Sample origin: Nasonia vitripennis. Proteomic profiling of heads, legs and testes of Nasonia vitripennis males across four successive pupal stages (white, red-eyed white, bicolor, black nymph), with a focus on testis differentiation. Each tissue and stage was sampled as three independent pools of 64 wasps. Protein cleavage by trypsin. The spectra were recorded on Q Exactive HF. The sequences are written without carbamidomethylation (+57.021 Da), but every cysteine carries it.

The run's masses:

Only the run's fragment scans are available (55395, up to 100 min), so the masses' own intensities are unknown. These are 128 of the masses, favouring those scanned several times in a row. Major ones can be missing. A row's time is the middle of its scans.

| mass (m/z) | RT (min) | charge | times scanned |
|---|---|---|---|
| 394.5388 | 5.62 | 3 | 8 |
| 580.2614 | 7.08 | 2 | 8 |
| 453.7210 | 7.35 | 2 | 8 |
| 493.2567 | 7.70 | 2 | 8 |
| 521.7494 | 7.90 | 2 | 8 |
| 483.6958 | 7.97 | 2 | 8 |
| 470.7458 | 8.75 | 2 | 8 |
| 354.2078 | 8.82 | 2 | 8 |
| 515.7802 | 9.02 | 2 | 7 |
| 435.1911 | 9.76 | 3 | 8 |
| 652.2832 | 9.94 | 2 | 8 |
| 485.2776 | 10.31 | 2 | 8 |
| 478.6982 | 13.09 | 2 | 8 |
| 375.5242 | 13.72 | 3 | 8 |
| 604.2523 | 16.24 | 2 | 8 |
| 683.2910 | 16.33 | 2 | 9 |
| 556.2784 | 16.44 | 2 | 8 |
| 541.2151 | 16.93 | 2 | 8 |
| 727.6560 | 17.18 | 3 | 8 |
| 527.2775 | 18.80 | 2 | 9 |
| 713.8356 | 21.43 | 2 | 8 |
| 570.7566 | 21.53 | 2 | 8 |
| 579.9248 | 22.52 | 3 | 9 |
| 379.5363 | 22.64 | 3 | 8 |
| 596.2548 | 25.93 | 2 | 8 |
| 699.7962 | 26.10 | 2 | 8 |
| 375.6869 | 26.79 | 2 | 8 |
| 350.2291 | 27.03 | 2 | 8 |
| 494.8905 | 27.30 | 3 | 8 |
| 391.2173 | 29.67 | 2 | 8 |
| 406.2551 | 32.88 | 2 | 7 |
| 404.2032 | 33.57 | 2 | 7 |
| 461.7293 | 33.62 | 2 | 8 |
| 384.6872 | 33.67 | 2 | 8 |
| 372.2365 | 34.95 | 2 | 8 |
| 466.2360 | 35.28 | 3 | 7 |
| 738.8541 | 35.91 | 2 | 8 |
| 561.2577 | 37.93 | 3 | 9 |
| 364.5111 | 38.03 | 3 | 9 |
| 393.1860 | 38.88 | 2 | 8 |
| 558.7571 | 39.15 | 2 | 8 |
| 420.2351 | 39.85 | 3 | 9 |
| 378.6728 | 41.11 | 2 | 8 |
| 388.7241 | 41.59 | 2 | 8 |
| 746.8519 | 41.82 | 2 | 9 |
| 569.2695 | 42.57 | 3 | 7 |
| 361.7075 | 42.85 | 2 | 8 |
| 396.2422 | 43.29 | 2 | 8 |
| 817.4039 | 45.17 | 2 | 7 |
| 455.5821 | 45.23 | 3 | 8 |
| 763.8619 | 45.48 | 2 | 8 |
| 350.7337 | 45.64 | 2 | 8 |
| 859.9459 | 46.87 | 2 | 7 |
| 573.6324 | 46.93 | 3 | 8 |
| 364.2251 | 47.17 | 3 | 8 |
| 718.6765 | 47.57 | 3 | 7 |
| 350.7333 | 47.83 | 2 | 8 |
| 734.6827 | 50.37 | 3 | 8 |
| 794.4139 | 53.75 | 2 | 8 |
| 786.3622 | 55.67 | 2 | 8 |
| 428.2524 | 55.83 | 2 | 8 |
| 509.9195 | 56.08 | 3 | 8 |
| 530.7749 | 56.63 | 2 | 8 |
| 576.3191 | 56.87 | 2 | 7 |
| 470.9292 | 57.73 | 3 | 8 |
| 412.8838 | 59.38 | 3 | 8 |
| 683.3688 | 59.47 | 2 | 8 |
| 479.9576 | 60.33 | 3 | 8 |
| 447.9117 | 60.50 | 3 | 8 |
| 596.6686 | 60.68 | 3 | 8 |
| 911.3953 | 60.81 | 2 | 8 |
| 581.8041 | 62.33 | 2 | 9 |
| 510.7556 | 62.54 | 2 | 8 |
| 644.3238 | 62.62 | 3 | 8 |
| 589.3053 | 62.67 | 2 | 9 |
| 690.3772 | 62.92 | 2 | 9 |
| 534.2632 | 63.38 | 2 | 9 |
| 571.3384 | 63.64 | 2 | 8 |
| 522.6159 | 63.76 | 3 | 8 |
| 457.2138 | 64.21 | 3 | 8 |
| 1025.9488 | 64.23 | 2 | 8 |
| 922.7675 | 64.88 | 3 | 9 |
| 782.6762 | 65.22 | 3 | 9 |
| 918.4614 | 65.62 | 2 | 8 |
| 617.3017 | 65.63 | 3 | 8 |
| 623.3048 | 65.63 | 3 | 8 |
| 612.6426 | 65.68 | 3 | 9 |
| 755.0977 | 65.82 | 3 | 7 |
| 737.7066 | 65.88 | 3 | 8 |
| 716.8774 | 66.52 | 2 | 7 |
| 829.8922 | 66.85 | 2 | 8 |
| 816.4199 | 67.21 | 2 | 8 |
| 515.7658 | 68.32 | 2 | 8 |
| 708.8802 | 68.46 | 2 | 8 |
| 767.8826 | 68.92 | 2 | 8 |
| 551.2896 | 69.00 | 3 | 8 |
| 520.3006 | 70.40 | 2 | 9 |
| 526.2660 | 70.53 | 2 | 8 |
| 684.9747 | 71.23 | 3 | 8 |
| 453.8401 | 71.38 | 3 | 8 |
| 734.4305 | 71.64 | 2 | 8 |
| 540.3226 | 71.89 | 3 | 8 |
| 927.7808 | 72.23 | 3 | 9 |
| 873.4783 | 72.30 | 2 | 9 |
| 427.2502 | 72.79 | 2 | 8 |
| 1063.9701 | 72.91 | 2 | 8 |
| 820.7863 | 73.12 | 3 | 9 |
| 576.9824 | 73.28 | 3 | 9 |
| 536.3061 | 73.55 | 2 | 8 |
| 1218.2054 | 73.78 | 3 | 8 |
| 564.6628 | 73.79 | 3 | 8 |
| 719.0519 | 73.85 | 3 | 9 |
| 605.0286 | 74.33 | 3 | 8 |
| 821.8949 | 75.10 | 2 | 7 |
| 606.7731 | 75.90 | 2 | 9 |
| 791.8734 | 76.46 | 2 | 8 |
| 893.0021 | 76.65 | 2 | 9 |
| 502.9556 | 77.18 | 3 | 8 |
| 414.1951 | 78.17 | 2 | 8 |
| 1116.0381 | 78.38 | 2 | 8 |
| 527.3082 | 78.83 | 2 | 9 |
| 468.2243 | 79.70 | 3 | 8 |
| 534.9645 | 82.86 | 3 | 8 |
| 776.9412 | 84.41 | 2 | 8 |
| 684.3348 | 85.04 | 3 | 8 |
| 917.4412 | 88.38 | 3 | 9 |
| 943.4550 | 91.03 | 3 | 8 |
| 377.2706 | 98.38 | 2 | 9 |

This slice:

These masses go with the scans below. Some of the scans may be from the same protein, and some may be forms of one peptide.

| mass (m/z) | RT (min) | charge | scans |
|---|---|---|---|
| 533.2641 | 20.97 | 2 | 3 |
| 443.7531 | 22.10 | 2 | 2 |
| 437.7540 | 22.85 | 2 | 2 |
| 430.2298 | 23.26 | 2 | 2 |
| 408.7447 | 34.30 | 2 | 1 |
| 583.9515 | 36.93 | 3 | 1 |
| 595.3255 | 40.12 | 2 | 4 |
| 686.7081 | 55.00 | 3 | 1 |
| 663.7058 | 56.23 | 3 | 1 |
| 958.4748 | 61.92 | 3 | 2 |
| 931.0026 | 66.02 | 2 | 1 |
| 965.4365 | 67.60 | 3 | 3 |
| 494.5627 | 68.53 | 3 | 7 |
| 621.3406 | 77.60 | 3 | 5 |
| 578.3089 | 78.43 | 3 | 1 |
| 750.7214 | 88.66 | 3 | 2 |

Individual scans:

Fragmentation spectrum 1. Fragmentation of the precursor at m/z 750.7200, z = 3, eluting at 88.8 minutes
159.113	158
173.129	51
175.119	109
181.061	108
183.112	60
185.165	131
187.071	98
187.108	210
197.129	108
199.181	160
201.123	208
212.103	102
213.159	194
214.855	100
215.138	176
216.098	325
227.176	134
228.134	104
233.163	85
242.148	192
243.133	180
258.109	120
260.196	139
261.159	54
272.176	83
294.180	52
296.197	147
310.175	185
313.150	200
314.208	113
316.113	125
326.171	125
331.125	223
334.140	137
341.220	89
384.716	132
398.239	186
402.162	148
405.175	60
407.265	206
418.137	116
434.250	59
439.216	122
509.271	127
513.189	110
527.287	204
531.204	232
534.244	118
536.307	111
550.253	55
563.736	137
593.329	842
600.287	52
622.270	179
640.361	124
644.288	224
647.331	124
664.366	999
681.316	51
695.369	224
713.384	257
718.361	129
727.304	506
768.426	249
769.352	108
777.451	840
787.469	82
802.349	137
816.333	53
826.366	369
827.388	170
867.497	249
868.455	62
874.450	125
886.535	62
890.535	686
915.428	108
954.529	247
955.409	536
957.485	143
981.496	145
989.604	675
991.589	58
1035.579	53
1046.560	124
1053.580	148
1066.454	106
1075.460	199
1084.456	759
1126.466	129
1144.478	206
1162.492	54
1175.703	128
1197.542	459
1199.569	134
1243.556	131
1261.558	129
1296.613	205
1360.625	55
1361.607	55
Annotation:
216.098,b2
242.148,internal LAG
258.109,internal AGE
260.196,y2
316.113,internal DAE
331.125,b3
334.140,internal GEF
402.162,b4
405.175,internal AGEF
407.265,y3
513.189,b5-H2O
531.204,b5
536.307,y4
593.329,y5
644.288,b6
664.366,y6
777.451,y7
816.333,b8
890.535,y8
989.604,y9
1075.460,b11
1144.478,b12-H2O
1162.492,b12
1175.703,y11
1261.558,b13
1360.625,b14
Best match: SQDAEIGDGTTSVVLLAGEFLK
Confidence in the match: 0.99
Other candidates: n/a

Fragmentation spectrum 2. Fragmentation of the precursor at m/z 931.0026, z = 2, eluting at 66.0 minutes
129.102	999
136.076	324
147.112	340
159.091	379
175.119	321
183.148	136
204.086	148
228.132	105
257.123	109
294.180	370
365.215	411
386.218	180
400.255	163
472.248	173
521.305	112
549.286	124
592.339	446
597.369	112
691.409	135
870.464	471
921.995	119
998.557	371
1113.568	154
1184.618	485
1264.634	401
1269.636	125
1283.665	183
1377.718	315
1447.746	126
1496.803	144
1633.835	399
Annotation:
129.102,y1-H2O
147.112,y1
228.132,internal VAG
257.123,internal AGGA
294.180,y2
365.215,y3
521.305,y5
592.339,y6
597.369,b7
691.409,y7
921.995,precursor-H2O(2+)
1264.634,y12
1377.718,y13
1633.835,y17
Best match: KVAGGALEDSELVAGVAFK
Confidence in the match: 0.90
Other candidates: n/a

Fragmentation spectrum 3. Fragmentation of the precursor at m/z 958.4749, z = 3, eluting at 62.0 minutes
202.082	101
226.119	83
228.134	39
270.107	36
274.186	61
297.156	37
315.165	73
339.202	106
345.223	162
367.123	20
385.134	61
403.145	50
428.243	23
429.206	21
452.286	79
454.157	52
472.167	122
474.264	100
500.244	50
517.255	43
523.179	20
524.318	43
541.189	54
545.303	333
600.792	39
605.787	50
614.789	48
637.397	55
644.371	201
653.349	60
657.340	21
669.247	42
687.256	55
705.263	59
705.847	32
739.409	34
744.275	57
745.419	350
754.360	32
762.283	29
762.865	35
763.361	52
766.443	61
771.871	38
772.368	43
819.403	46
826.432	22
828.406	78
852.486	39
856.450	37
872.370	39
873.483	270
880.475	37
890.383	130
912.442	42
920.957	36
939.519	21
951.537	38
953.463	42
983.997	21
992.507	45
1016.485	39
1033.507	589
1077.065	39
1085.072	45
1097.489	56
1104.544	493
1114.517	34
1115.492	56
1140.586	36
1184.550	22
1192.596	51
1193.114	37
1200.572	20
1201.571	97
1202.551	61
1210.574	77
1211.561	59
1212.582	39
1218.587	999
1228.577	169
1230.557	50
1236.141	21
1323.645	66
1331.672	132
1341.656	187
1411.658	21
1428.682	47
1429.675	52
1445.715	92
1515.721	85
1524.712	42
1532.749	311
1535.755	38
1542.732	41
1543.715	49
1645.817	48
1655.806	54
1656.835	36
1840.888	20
Annotation:
202.082,internal SN
226.119,internal PQ
228.134,internal NI
270.107,b3-H2O
274.186,y2
297.156,internal ISN-H2O
315.165,internal ISN
339.202,internal PQL
345.223,y3
385.134,b4-H2O
403.145,b4
428.243,y8-H2O(2+)
429.206,internal SNIN
452.286,internal PQLI
472.167,b5-H2O
474.264,y4
517.255,y9(2+)
545.303,y5
600.792,y11-H2O(2+)
605.787,b12-H2O(2+)
614.789,b12(2+)
644.371,y6
657.340,y12-H2O(2+)
687.256,b7-H2O
705.263,b7
705.847,b14-H2O(2+)
744.275,b8-H2O
745.419,y7
762.283,b8
762.865,b15-H2O(2+)
763.361,b15-NH3(2+)
771.871,b15(2+)
772.368,b15(2+)+i
819.403,b16-H2O(2+)
828.406,b16(2+)
856.450,y8-NH3
872.370,b9-H2O
873.483,y8
890.383,b9
912.442,b18-NH3(2+)
920.957,b18(2+)
983.997,y18-NH3(2+)
992.507,y18(2+)
1016.485,y9-NH3
1033.507,y9
1085.072,y20(2+)
1097.489,b11-H2O
1104.544,y10
1115.492,b11
1140.586,y21-NH3(2+)
1200.572,b23(2+)
1201.571,y11-NH3
1210.574,b12-H2O
1211.561,b12-NH3
1218.587,y11
1228.577,b12
1236.141,y23(2+)
1323.645,b13-H2O
1331.672,y12
1341.656,b13
1411.658,b14-NH3
1428.682,b14
1429.675,b14+i
1445.715,y13
1515.721,y14-NH3
1524.712,b15-H2O
1532.749,y14
1542.732,b15
1645.817,y15
1655.806,b16
1840.888,b18
Best match: EGTDSSQGKPQLISNINACQTVAEAVR
Confidence in the match: 0.99
Other candidates: n/a

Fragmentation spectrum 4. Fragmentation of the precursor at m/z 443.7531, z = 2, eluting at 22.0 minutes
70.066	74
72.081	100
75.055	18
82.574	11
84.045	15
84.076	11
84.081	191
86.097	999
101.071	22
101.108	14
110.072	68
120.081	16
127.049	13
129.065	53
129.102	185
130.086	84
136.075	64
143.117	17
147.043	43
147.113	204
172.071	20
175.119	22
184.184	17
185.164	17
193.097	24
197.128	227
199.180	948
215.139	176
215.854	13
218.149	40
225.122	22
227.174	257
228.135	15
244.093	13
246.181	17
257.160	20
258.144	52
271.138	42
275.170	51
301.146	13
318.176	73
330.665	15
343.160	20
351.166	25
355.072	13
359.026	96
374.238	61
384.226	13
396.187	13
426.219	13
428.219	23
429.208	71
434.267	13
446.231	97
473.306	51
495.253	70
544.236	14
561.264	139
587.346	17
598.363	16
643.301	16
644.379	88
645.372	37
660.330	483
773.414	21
Annotation:
72.081,imm V
84.045,imm Q-NH3
84.081,imm K-NH3
86.097,imm L/I
101.071,imm Q
101.108,imm K
129.102,y1-H2O
130.086,y1-NH3
147.113,y1
172.071,internal NG
199.180,a2
227.174,b2
244.093,internal DQ
318.176,y3
330.665,y6(2+)
343.160,internal VDQ
429.208,y4-NH3
446.231,y4
544.236,y5-NH3
561.264,y5
643.301,y6-NH3
660.330,y6
773.414,y7
Best match: LIVDQNGK
Confidence in the match: 0.99
Other candidates: n/a

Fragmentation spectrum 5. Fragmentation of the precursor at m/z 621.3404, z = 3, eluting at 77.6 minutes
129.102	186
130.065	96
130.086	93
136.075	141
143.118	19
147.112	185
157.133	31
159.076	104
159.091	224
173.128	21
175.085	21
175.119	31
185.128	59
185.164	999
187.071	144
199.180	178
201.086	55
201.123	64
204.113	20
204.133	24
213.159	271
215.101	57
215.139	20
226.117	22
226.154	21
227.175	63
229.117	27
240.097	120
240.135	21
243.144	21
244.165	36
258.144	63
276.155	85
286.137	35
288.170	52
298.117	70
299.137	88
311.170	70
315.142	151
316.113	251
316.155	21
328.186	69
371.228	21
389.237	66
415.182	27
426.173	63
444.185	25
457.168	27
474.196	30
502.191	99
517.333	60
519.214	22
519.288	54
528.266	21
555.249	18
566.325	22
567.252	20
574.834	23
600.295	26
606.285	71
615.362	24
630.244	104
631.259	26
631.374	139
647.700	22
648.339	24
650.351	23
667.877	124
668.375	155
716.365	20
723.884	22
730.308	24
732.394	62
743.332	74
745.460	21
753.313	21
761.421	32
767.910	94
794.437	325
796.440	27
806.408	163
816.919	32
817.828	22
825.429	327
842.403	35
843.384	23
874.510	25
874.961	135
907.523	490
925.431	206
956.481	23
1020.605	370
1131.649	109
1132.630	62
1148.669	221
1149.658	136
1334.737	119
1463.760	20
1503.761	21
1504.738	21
Annotation:
129.102,y1-H2O
130.086,y1-NH3
136.075,imm Y
147.112,y1
159.076,internal DA-CO
159.091,imm W
185.164,a2
187.071,internal DA
199.180,internal IL-CO
201.086,internal AE
213.159,b2
215.101,internal VD
227.175,internal IL
243.144,internal NK
258.144,y2-H2O
276.155,y2
286.137,internal VDA
315.142,internal WQ
316.113,internal DAE
328.186,b3
371.228,y3-H2O
389.237,y3
415.182,internal VDAE
426.173,internal EWQ-H2O
444.185,internal EWQ
502.191,internal DAEW
517.333,y4
519.288,internal LYNK
528.266,b5
566.325,y9-NH3(2+)
574.834,y9(2+)
631.374,y5
667.877,y10(2+)
668.375,y10(2+)+i
723.884,y11-NH3(2+)
732.394,y11(2+)
767.910,y12(2+)
794.437,y6
816.919,y13-NH3(2+)
825.429,y13(2+)
842.403,b7
874.961,y14(2+)
907.523,y7
1020.605,y8
1131.649,y9-NH3
1148.669,y9
1334.737,y10
Best match: IVDAEWQILYNKLEK
Confidence in the match: 0.99
Other candidates: n/a

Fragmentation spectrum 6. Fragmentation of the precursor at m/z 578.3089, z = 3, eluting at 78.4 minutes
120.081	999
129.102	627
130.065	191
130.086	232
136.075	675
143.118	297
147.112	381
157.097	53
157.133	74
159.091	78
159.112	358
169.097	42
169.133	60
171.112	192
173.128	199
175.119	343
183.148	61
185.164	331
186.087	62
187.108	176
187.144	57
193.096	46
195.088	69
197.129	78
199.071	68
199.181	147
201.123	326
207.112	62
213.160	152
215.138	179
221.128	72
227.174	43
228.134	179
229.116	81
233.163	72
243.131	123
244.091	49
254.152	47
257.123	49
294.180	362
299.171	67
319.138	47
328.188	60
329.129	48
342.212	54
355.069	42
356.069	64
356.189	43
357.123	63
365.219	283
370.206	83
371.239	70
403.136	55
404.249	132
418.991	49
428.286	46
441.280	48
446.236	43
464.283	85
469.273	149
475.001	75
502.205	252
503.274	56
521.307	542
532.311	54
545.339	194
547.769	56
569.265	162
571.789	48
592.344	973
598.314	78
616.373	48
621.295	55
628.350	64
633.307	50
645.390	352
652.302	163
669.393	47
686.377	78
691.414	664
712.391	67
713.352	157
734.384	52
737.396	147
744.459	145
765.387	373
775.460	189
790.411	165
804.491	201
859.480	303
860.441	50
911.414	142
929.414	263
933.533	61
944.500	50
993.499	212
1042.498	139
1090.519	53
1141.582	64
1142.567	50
Relative to scan 2, this peptide measures about 128.09 Da lighter. Recurring here: that scan's y1, y2, y3, y5, y6 and y7. Moved by the same mass: that scan's b7 to 469.273 (b6 here).
Annotation:
120.081,imm F
129.102,y1-H2O
130.086,y1-NH3
143.118,a2
147.112,y1
157.097,internal GV
171.112,b2
185.164,internal LV-CO
186.087,internal AGG
213.160,internal LV
215.138,internal LE-CO
228.134,b3
243.131,internal LE
257.123,internal AGGA
294.180,y2
299.171,internal GGAL
356.189,b5
365.219,y3
441.280,a6
464.283,y4
469.273,b6
521.307,y5
592.344,y6
598.314,b7
691.414,y7
713.352,b8
804.491,y8
911.414,b10-H2O
929.414,b10
933.533,y9
1042.498,b11
1141.582,b12
Best match: VAGGALEDSELVAGVAFK
Confidence in the match: 0.99
Other candidates: n/a

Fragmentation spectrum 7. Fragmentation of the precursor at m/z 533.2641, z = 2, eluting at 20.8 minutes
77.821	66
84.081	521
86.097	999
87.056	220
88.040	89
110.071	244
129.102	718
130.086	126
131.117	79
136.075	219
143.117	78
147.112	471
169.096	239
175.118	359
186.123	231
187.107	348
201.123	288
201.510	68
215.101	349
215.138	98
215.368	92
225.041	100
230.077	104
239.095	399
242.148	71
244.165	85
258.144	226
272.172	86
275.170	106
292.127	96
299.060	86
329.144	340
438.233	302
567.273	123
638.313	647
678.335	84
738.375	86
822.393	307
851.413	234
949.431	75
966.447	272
Annotation:
84.081,imm K-NH3
87.056,imm N
88.040,imm D
129.102,y1-H2O
130.086,y1-NH3
136.075,imm Y
147.112,y1
187.107,a2
215.101,b2
258.144,y2-NH3
275.170,y2
329.144,b3
438.233,y3
567.273,y4
638.313,y5
851.413,y7
966.447,y8
Best match: VDNVAEYQK
Confidence in the match: 0.99
Other candidates: n/a

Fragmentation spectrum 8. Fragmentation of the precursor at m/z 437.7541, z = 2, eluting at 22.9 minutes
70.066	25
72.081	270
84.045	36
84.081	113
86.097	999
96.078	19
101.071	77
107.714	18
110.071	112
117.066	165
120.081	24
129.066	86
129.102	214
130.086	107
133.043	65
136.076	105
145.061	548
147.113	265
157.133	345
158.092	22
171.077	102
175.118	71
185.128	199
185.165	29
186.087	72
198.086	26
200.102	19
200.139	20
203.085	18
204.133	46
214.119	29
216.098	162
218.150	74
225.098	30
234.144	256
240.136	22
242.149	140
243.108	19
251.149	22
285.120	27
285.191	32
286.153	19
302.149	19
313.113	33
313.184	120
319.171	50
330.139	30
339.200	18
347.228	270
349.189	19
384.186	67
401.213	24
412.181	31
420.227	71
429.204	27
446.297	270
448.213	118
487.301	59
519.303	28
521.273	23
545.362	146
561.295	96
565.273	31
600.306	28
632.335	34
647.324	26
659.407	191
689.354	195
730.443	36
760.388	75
Annotation:
72.081,imm V
84.081,imm K-NH3
86.097,imm L/I
101.071,internal GA-CO
117.066,a2
129.066,internal GA
129.102,y1-H2O
130.086,y1-NH3
145.061,b2
147.113,y1
158.092,internal AN-CO
186.087,internal AN
198.086,b3-H2O
214.119,internal NV
216.098,b3
234.144,y2
243.108,internal GAN
313.113,b4-NH3
330.139,b4
347.228,y3
401.213,a5
412.181,b5-NH3
429.204,b5
446.297,y4
545.362,y5
659.407,y6
730.443,y7
Best match: SGANVVLSK
Confidence in the match: 0.99
Other candidates: n/a
Probable co-eluting peptide: LAGALESGR/2 at m/z 437.24, with y1 175.118, b2 185.128, b3 242.149, b4 313.184, y3 319.171, y4 448.213, y5 561.295, y6 632.335, y7 689.354, y8 760.388

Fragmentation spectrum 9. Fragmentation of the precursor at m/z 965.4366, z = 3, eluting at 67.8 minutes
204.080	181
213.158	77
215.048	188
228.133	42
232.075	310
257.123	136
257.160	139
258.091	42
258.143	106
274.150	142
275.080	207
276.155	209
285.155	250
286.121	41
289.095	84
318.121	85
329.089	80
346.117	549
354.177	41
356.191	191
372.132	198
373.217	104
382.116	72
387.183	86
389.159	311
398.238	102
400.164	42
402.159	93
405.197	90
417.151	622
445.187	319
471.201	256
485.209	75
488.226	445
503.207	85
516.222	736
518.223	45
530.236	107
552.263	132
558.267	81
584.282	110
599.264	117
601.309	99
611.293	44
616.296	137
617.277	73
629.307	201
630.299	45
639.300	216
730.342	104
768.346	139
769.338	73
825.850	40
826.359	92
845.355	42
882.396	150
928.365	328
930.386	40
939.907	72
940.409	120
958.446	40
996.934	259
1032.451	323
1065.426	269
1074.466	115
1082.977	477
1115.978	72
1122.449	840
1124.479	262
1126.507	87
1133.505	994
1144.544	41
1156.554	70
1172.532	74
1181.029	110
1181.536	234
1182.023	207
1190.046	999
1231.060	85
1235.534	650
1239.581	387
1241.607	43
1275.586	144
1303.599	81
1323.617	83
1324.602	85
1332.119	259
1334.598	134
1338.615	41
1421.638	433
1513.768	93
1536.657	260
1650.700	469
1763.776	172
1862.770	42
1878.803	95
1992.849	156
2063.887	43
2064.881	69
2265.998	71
Annotation:
204.080,a2
213.158,internal VI
228.133,internal IN
232.075,b2
258.143,y2-H2O
275.080,internal CGG
276.155,y2
285.155,internal GGAV
289.095,b3
318.121,a4
346.117,b4
387.183,y3-H2O
389.159,a5
402.159,internal TAND
405.197,y3
417.151,b5
488.226,a6
516.222,b6
552.263,y4
601.309,a7
611.293,b7-H2O
629.307,b7
639.300,y5
730.342,b8
768.346,y6
825.850,y14(2+)
882.396,y15(2+)
928.365,y7
939.907,y16(2+)
940.409,y16(2+)+i
996.934,y17(2+)
1032.451,y18(2+)
1065.426,y8
1074.466,y19-NH3(2+)
1082.977,y19(2+)
1122.449,y9
1124.479,y20-H2O(2+)
1133.505,y20(2+)
1181.029,y21-H2O(2+)
1181.536,y21-NH3(2+)
1190.046,y21(2+)
1231.060,y22-NH3(2+)
1235.534,y10
1239.581,y22(2+)
1303.599,y24(2+)
1323.617,y25-NH3(2+)
1332.119,y25(2+)
1334.598,y11
1421.638,y12
1536.657,y13
1650.700,y14
1763.776,y15
1878.803,y16
1992.849,y17
2063.887,y18
2064.881,y18+i
2265.998,y20
Best match: ACGGAVITTANDINDSVLGHCESFEEK
Confidence in the match: 0.99
Other candidates: n/a

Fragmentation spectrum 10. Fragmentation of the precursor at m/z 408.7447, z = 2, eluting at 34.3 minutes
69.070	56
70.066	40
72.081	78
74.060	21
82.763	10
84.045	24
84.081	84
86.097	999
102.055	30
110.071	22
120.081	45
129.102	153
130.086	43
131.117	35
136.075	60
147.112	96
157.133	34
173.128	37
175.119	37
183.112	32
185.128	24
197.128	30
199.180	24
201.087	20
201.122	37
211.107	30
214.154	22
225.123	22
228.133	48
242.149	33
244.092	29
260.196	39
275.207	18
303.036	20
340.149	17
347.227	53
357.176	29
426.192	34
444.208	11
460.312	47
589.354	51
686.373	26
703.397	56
Annotation:
84.045,imm E-H2O
84.081,imm K-NH3
86.097,imm L/I
102.055,imm E
129.102,y1-H2O
130.086,y1-NH3
147.112,y1
173.128,internal LS-CO
183.112,internal LS-H2O
201.122,internal LS
211.107,b2-NH3
228.133,b2
244.092,internal NE
260.196,y2
340.149,b3-NH3
347.227,y3
357.176,b3
444.208,internal NELS
460.312,y4
589.354,y5
686.373,y6-NH3
703.397,y6
Best match: INELSIK
Confidence in the match: 0.95
Other candidates: n/a

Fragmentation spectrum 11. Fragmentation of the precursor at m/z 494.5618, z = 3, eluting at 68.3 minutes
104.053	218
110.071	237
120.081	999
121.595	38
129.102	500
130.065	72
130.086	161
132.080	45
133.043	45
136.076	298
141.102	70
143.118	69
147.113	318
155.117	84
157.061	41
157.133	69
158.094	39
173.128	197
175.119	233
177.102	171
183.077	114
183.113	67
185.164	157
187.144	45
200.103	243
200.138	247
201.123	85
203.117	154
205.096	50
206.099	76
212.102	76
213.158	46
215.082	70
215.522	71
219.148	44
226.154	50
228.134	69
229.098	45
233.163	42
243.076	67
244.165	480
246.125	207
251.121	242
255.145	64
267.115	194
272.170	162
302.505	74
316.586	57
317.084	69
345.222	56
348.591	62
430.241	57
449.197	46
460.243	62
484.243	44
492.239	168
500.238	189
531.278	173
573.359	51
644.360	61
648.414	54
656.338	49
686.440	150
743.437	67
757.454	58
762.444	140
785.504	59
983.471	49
Annotation: no assignments
Best match: not identified

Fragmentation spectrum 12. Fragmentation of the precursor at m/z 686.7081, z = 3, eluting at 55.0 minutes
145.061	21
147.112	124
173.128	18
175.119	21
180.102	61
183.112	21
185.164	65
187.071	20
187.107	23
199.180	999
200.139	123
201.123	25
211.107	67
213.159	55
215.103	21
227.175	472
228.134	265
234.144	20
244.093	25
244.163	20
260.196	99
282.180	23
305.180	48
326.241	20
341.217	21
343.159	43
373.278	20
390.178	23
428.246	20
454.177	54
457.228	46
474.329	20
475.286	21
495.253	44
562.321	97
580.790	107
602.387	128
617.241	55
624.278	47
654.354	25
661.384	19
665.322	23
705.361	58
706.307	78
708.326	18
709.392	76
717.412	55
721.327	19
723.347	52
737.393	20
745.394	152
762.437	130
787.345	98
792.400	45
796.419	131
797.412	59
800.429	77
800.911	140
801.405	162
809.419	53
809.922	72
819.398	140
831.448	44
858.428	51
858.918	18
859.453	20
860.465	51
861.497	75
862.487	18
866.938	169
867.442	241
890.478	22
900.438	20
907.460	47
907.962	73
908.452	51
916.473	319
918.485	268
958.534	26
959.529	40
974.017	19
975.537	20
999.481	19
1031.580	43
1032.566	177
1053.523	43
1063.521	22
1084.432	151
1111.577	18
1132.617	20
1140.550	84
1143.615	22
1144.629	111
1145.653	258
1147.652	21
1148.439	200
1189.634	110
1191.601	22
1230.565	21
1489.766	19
Relative to scan 4, this peptide measures about 1171.61 Da heavier. Recurring here: scan 4's b2 and y1. Moved by the same mass, divided by the ion's charge: that scan's y3 to 1489.766 (y15 here), y6(2+) to 916.473 (y18(2+) here).
Annotation:
147.112,y1
173.128,internal IS-CO
183.112,internal IS-H2O
185.164,internal IV-CO
187.107,internal VD-CO
199.180,a2
201.123,internal IS
213.159,internal IV
215.103,internal VD
227.175,b2
244.093,internal DQ
260.196,y2
326.241,b3
343.159,internal VDQ
373.278,y3
474.329,y4
602.387,y6
717.412,y7
745.394,y15(2+)
800.429,y16-H2O(2+)
800.911,y16-NH3(2+)
801.405,y16-NH3(2+)+i
809.419,y16(2+)
809.922,y16(2+)+i
831.448,y8
858.428,y17-NH3(2+)
866.938,y17(2+)
867.442,y17(2+)+i
907.460,y18-H2O(2+)
907.962,y18-NH3(2+)
916.473,y18(2+)
918.485,y9
1031.580,y10
1132.617,y11
1189.634,y12
1489.766,y15
Best match: LIVDQN[Deamidated]GKGTISNDGATILK
Confidence in the match: 0.95
Other candidates: n/a

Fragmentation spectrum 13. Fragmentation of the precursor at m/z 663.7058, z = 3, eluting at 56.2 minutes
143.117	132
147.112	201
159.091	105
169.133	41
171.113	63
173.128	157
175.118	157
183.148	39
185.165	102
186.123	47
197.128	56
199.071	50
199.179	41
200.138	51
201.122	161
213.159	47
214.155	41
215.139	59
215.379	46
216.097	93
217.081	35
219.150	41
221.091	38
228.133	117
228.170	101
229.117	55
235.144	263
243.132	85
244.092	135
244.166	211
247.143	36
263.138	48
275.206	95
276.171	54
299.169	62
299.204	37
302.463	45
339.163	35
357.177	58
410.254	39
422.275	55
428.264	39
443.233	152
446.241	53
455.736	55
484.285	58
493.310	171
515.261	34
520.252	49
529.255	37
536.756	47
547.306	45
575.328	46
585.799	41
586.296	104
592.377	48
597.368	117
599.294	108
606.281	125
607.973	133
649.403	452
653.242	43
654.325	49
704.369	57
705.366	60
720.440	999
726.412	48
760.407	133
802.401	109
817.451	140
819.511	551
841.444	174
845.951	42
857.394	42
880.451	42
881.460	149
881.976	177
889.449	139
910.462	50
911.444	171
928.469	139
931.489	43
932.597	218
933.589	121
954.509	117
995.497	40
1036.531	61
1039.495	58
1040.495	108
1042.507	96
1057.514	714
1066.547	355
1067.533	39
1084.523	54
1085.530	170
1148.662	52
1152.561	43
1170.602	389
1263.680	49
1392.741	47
Against scan 2, this peptide measures about 128.10 Da heavier. The peaks in common include that scan's b7 and y1. Moved by the same mass: scan 2's y2 to 422.275 (y3 here), y3 to 493.310 (y4 here), y5 to 649.403 (y6 here), y6 to 720.440 (y7 here), y7 to 819.511 (y8 here).
Annotation:
143.117,internal VA-CO
147.112,y1
171.113,internal VA
185.165,internal LV-CO
199.071,internal SE-H2O
213.159,internal LV
215.139,internal LE-CO
217.081,internal SE
228.133,internal VAG
228.170,b2
243.132,internal LE
275.206,y2
276.171,internal FK
299.169,internal GGAL
299.204,b3
410.254,y8(2+)
422.275,y3
455.736,b10-H2O(2+)
484.285,b6
493.310,y4
520.252,b11-H2O(2+)
529.255,b11(2+)
585.799,b12(2+)
592.377,y5
597.368,b7
649.403,y6
720.440,y7
726.412,b8
817.451,y16(2+)
819.511,y8
841.444,b9
845.951,y17(2+)
881.460,y18(2+)
910.462,b10-H2O
911.444,b10-NH3
928.469,b10
932.597,y9
1039.495,b11-H2O
1040.495,b11-NH3
1057.514,b11
1148.662,y11
1170.602,b12
1263.680,y12
1392.741,y13
Best match: KVAGGALEDSELVAGVAFKK
Confidence in the match: 0.99
Other candidates: n/a

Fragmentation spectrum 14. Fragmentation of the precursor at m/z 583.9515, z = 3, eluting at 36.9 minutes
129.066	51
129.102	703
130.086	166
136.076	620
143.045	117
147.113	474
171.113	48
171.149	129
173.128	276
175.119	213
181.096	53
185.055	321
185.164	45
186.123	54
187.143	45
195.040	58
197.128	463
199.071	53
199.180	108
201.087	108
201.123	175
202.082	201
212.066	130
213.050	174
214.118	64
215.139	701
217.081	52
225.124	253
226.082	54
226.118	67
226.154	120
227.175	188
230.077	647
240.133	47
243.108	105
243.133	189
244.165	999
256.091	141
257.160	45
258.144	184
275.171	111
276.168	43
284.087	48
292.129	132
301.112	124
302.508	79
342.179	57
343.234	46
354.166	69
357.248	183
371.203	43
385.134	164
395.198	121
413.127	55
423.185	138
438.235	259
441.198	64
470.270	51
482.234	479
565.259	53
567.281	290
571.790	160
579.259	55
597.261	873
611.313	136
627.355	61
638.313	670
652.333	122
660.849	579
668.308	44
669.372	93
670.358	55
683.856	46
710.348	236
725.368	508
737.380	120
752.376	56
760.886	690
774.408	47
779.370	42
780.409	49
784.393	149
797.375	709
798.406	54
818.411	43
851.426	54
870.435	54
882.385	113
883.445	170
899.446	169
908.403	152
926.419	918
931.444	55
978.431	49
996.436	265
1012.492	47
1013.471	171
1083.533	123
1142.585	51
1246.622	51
Compared with scan 7, the neutral mass is about 684.32 Da heavier. Recurring here: that scan's y1, y2, y3, y4, y5 and y7. Shifted by that mass: scan 7's b3 to 1013.471 (b9 here).
Annotation:
129.102,y1-H2O
130.086,y1-NH3
136.076,imm Y
147.113,y1
202.082,a2
212.066,b2-H2O
213.050,b2-NH3
230.077,b2
257.160,y2-H2O
258.144,y2-NH3
275.171,y2
284.087,b3-NH3
301.112,b3
371.203,internal RVD
413.127,b4-NH3
438.235,y3
470.270,internal VRVD
567.281,y4
611.313,y10(2+)
638.313,y5
652.333,y11-NH3(2+)
660.849,y11(2+)
725.368,y12(2+)
737.380,y6
752.376,y13-NH3(2+)
760.886,y13(2+)
784.393,b7
851.426,y7
882.385,b8-NH3
996.436,b9-NH3
1013.471,b9
Best match: DNAEVRVDNVAEYQK
Confidence in the match: 0.99
Other candidates: n/a
Probable co-eluting peptide: EIESIDSGYR/2 at m/z 584.78, with y1 175.119, b2 243.133, y4 482.234, y5 597.261, y6 710.348, y7 797.375, y8 926.419

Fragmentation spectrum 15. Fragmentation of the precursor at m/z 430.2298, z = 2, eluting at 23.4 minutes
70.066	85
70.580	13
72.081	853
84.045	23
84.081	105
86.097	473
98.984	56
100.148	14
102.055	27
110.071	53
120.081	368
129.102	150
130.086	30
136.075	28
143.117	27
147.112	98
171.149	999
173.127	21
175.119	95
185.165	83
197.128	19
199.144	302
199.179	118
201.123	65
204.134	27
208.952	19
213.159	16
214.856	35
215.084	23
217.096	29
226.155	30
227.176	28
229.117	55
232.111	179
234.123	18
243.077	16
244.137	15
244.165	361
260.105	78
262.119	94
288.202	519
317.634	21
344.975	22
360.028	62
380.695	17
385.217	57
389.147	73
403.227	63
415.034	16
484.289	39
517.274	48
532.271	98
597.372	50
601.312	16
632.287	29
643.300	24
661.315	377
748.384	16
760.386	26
Annotation:
72.081,imm V
84.045,imm E-H2O
86.097,imm L/I
102.055,imm E
171.149,a2
175.119,y1
199.144,b2
201.123,internal VE-CO
229.117,internal VE
288.202,y2
380.695,y6(2+)
385.217,y3-H2O
403.227,y3
532.271,y4
643.300,y5-H2O
661.315,y5
760.386,y6
Best match: VVEEDLR
Confidence in the match: 0.99
Other candidates: n/a

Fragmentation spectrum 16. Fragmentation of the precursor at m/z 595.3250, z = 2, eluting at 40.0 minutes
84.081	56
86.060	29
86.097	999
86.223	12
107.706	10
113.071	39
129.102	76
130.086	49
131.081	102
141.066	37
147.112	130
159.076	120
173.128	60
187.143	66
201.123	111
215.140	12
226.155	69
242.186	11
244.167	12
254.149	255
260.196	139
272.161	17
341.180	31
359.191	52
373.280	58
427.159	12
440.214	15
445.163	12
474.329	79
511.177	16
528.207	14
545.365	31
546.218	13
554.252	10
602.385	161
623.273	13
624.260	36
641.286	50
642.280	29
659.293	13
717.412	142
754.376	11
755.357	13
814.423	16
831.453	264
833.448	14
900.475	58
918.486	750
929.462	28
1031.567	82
Compared with scan 12, the neutral mass is about 868.47 Da lighter. Shared peaks include scan 12's y2, y3, y4, y6, y7, y8, y9 and y10.
Annotation:
84.081,imm K-NH3
86.097,imm L/I
129.102,y1-H2O
130.086,y1-NH3
131.081,a2
141.066,b2-H2O
147.112,y1
159.076,b2
173.128,internal IS-CO
187.143,internal TI-CO
201.123,internal IS
215.140,internal TI
242.186,y2-H2O
244.167,a3
254.149,b3-H2O
260.196,y2
272.161,b3
341.180,b4-H2O
359.191,b4
373.280,y3
474.329,y4
545.365,y5
602.385,y6
717.412,y7
814.423,y8-NH3
831.453,y8
900.475,y9-H2O
918.486,y9
1031.567,y10
Best match: GTISNDGATILK
Confidence in the match: 0.99
Other candidates: n/a

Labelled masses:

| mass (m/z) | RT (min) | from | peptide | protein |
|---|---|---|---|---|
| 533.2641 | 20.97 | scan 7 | VDNVAEYQK | T-complex protein 1 subunit eta (A0A7M6UCQ1) |
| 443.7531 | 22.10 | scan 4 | LIVDQNGK | T-complex protein 1 subunit eta (A0A7M6UCQ1) |
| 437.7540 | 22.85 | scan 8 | SGANVVLSK | T-complex protein 1 subunit eta (A0A7M6UCQ1) |
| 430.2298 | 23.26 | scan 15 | VVEEDLR | T-complex protein 1 subunit eta (A0A7M6UCQ1) |
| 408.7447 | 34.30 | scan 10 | INELSIK | T-complex protein 1 subunit eta (A0A7M6UCQ1) |
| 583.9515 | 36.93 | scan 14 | DNAEVRVDNVAEYQK | T-complex protein 1 subunit eta (A0A7M6UCQ1) |
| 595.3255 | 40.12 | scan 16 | GTISNDGATILK | T-complex protein 1 subunit eta (A0A7M6UCQ1) |
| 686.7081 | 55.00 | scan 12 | LIVDQN[Deamidated]GKGTISNDGATILK | T-complex protein 1 subunit eta (A0A7M6UCQ1) |
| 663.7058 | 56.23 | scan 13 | KVAGGALEDSELVAGVAFKK | T-complex protein 1 subunit eta (A0A7M6UCQ1) |
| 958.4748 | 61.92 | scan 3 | EGTDSSQGKPQLISNINACQTVAEAVR | T-complex protein 1 subunit eta (A0A7M6UCQ1) |
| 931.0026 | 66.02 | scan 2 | KVAGGALEDSELVAGVAFK | T-complex protein 1 subunit eta (A0A7M6UCQ1) |
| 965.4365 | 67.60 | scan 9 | ACGGAVITTANDINDSVLGHCESFEEK | T-complex protein 1 subunit eta (A0A7M6UCQ1) |
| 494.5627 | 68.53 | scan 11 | no label | - |
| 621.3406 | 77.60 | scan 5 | IVDAEWQILYNKLEK | T-complex protein 1 subunit eta (A0A7M6UCQ1) |
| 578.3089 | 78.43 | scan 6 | VAGGALEDSELVAGVAFK | T-complex protein 1 subunit eta (A0A7M6UCQ1) |
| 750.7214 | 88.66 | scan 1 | SQDAEIGDGTTSVVLLAGEFLK | T-complex protein 1 subunit eta (A0A7M6UCQ1) |

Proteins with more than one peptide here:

- Scans 1, 2, 3, 4, 5, 6, 7, 8, 9, 10, 12, 13, 14, 15 and 16: 15 peptides of T-complex protein 1 subunit eta (A0A7M6UCQ1). These scans cover residues 10-36, 47-66, 84-105, 135-141, 198-217, 250-279, 283-291, 313-319 and 324-350 of its 541 residues.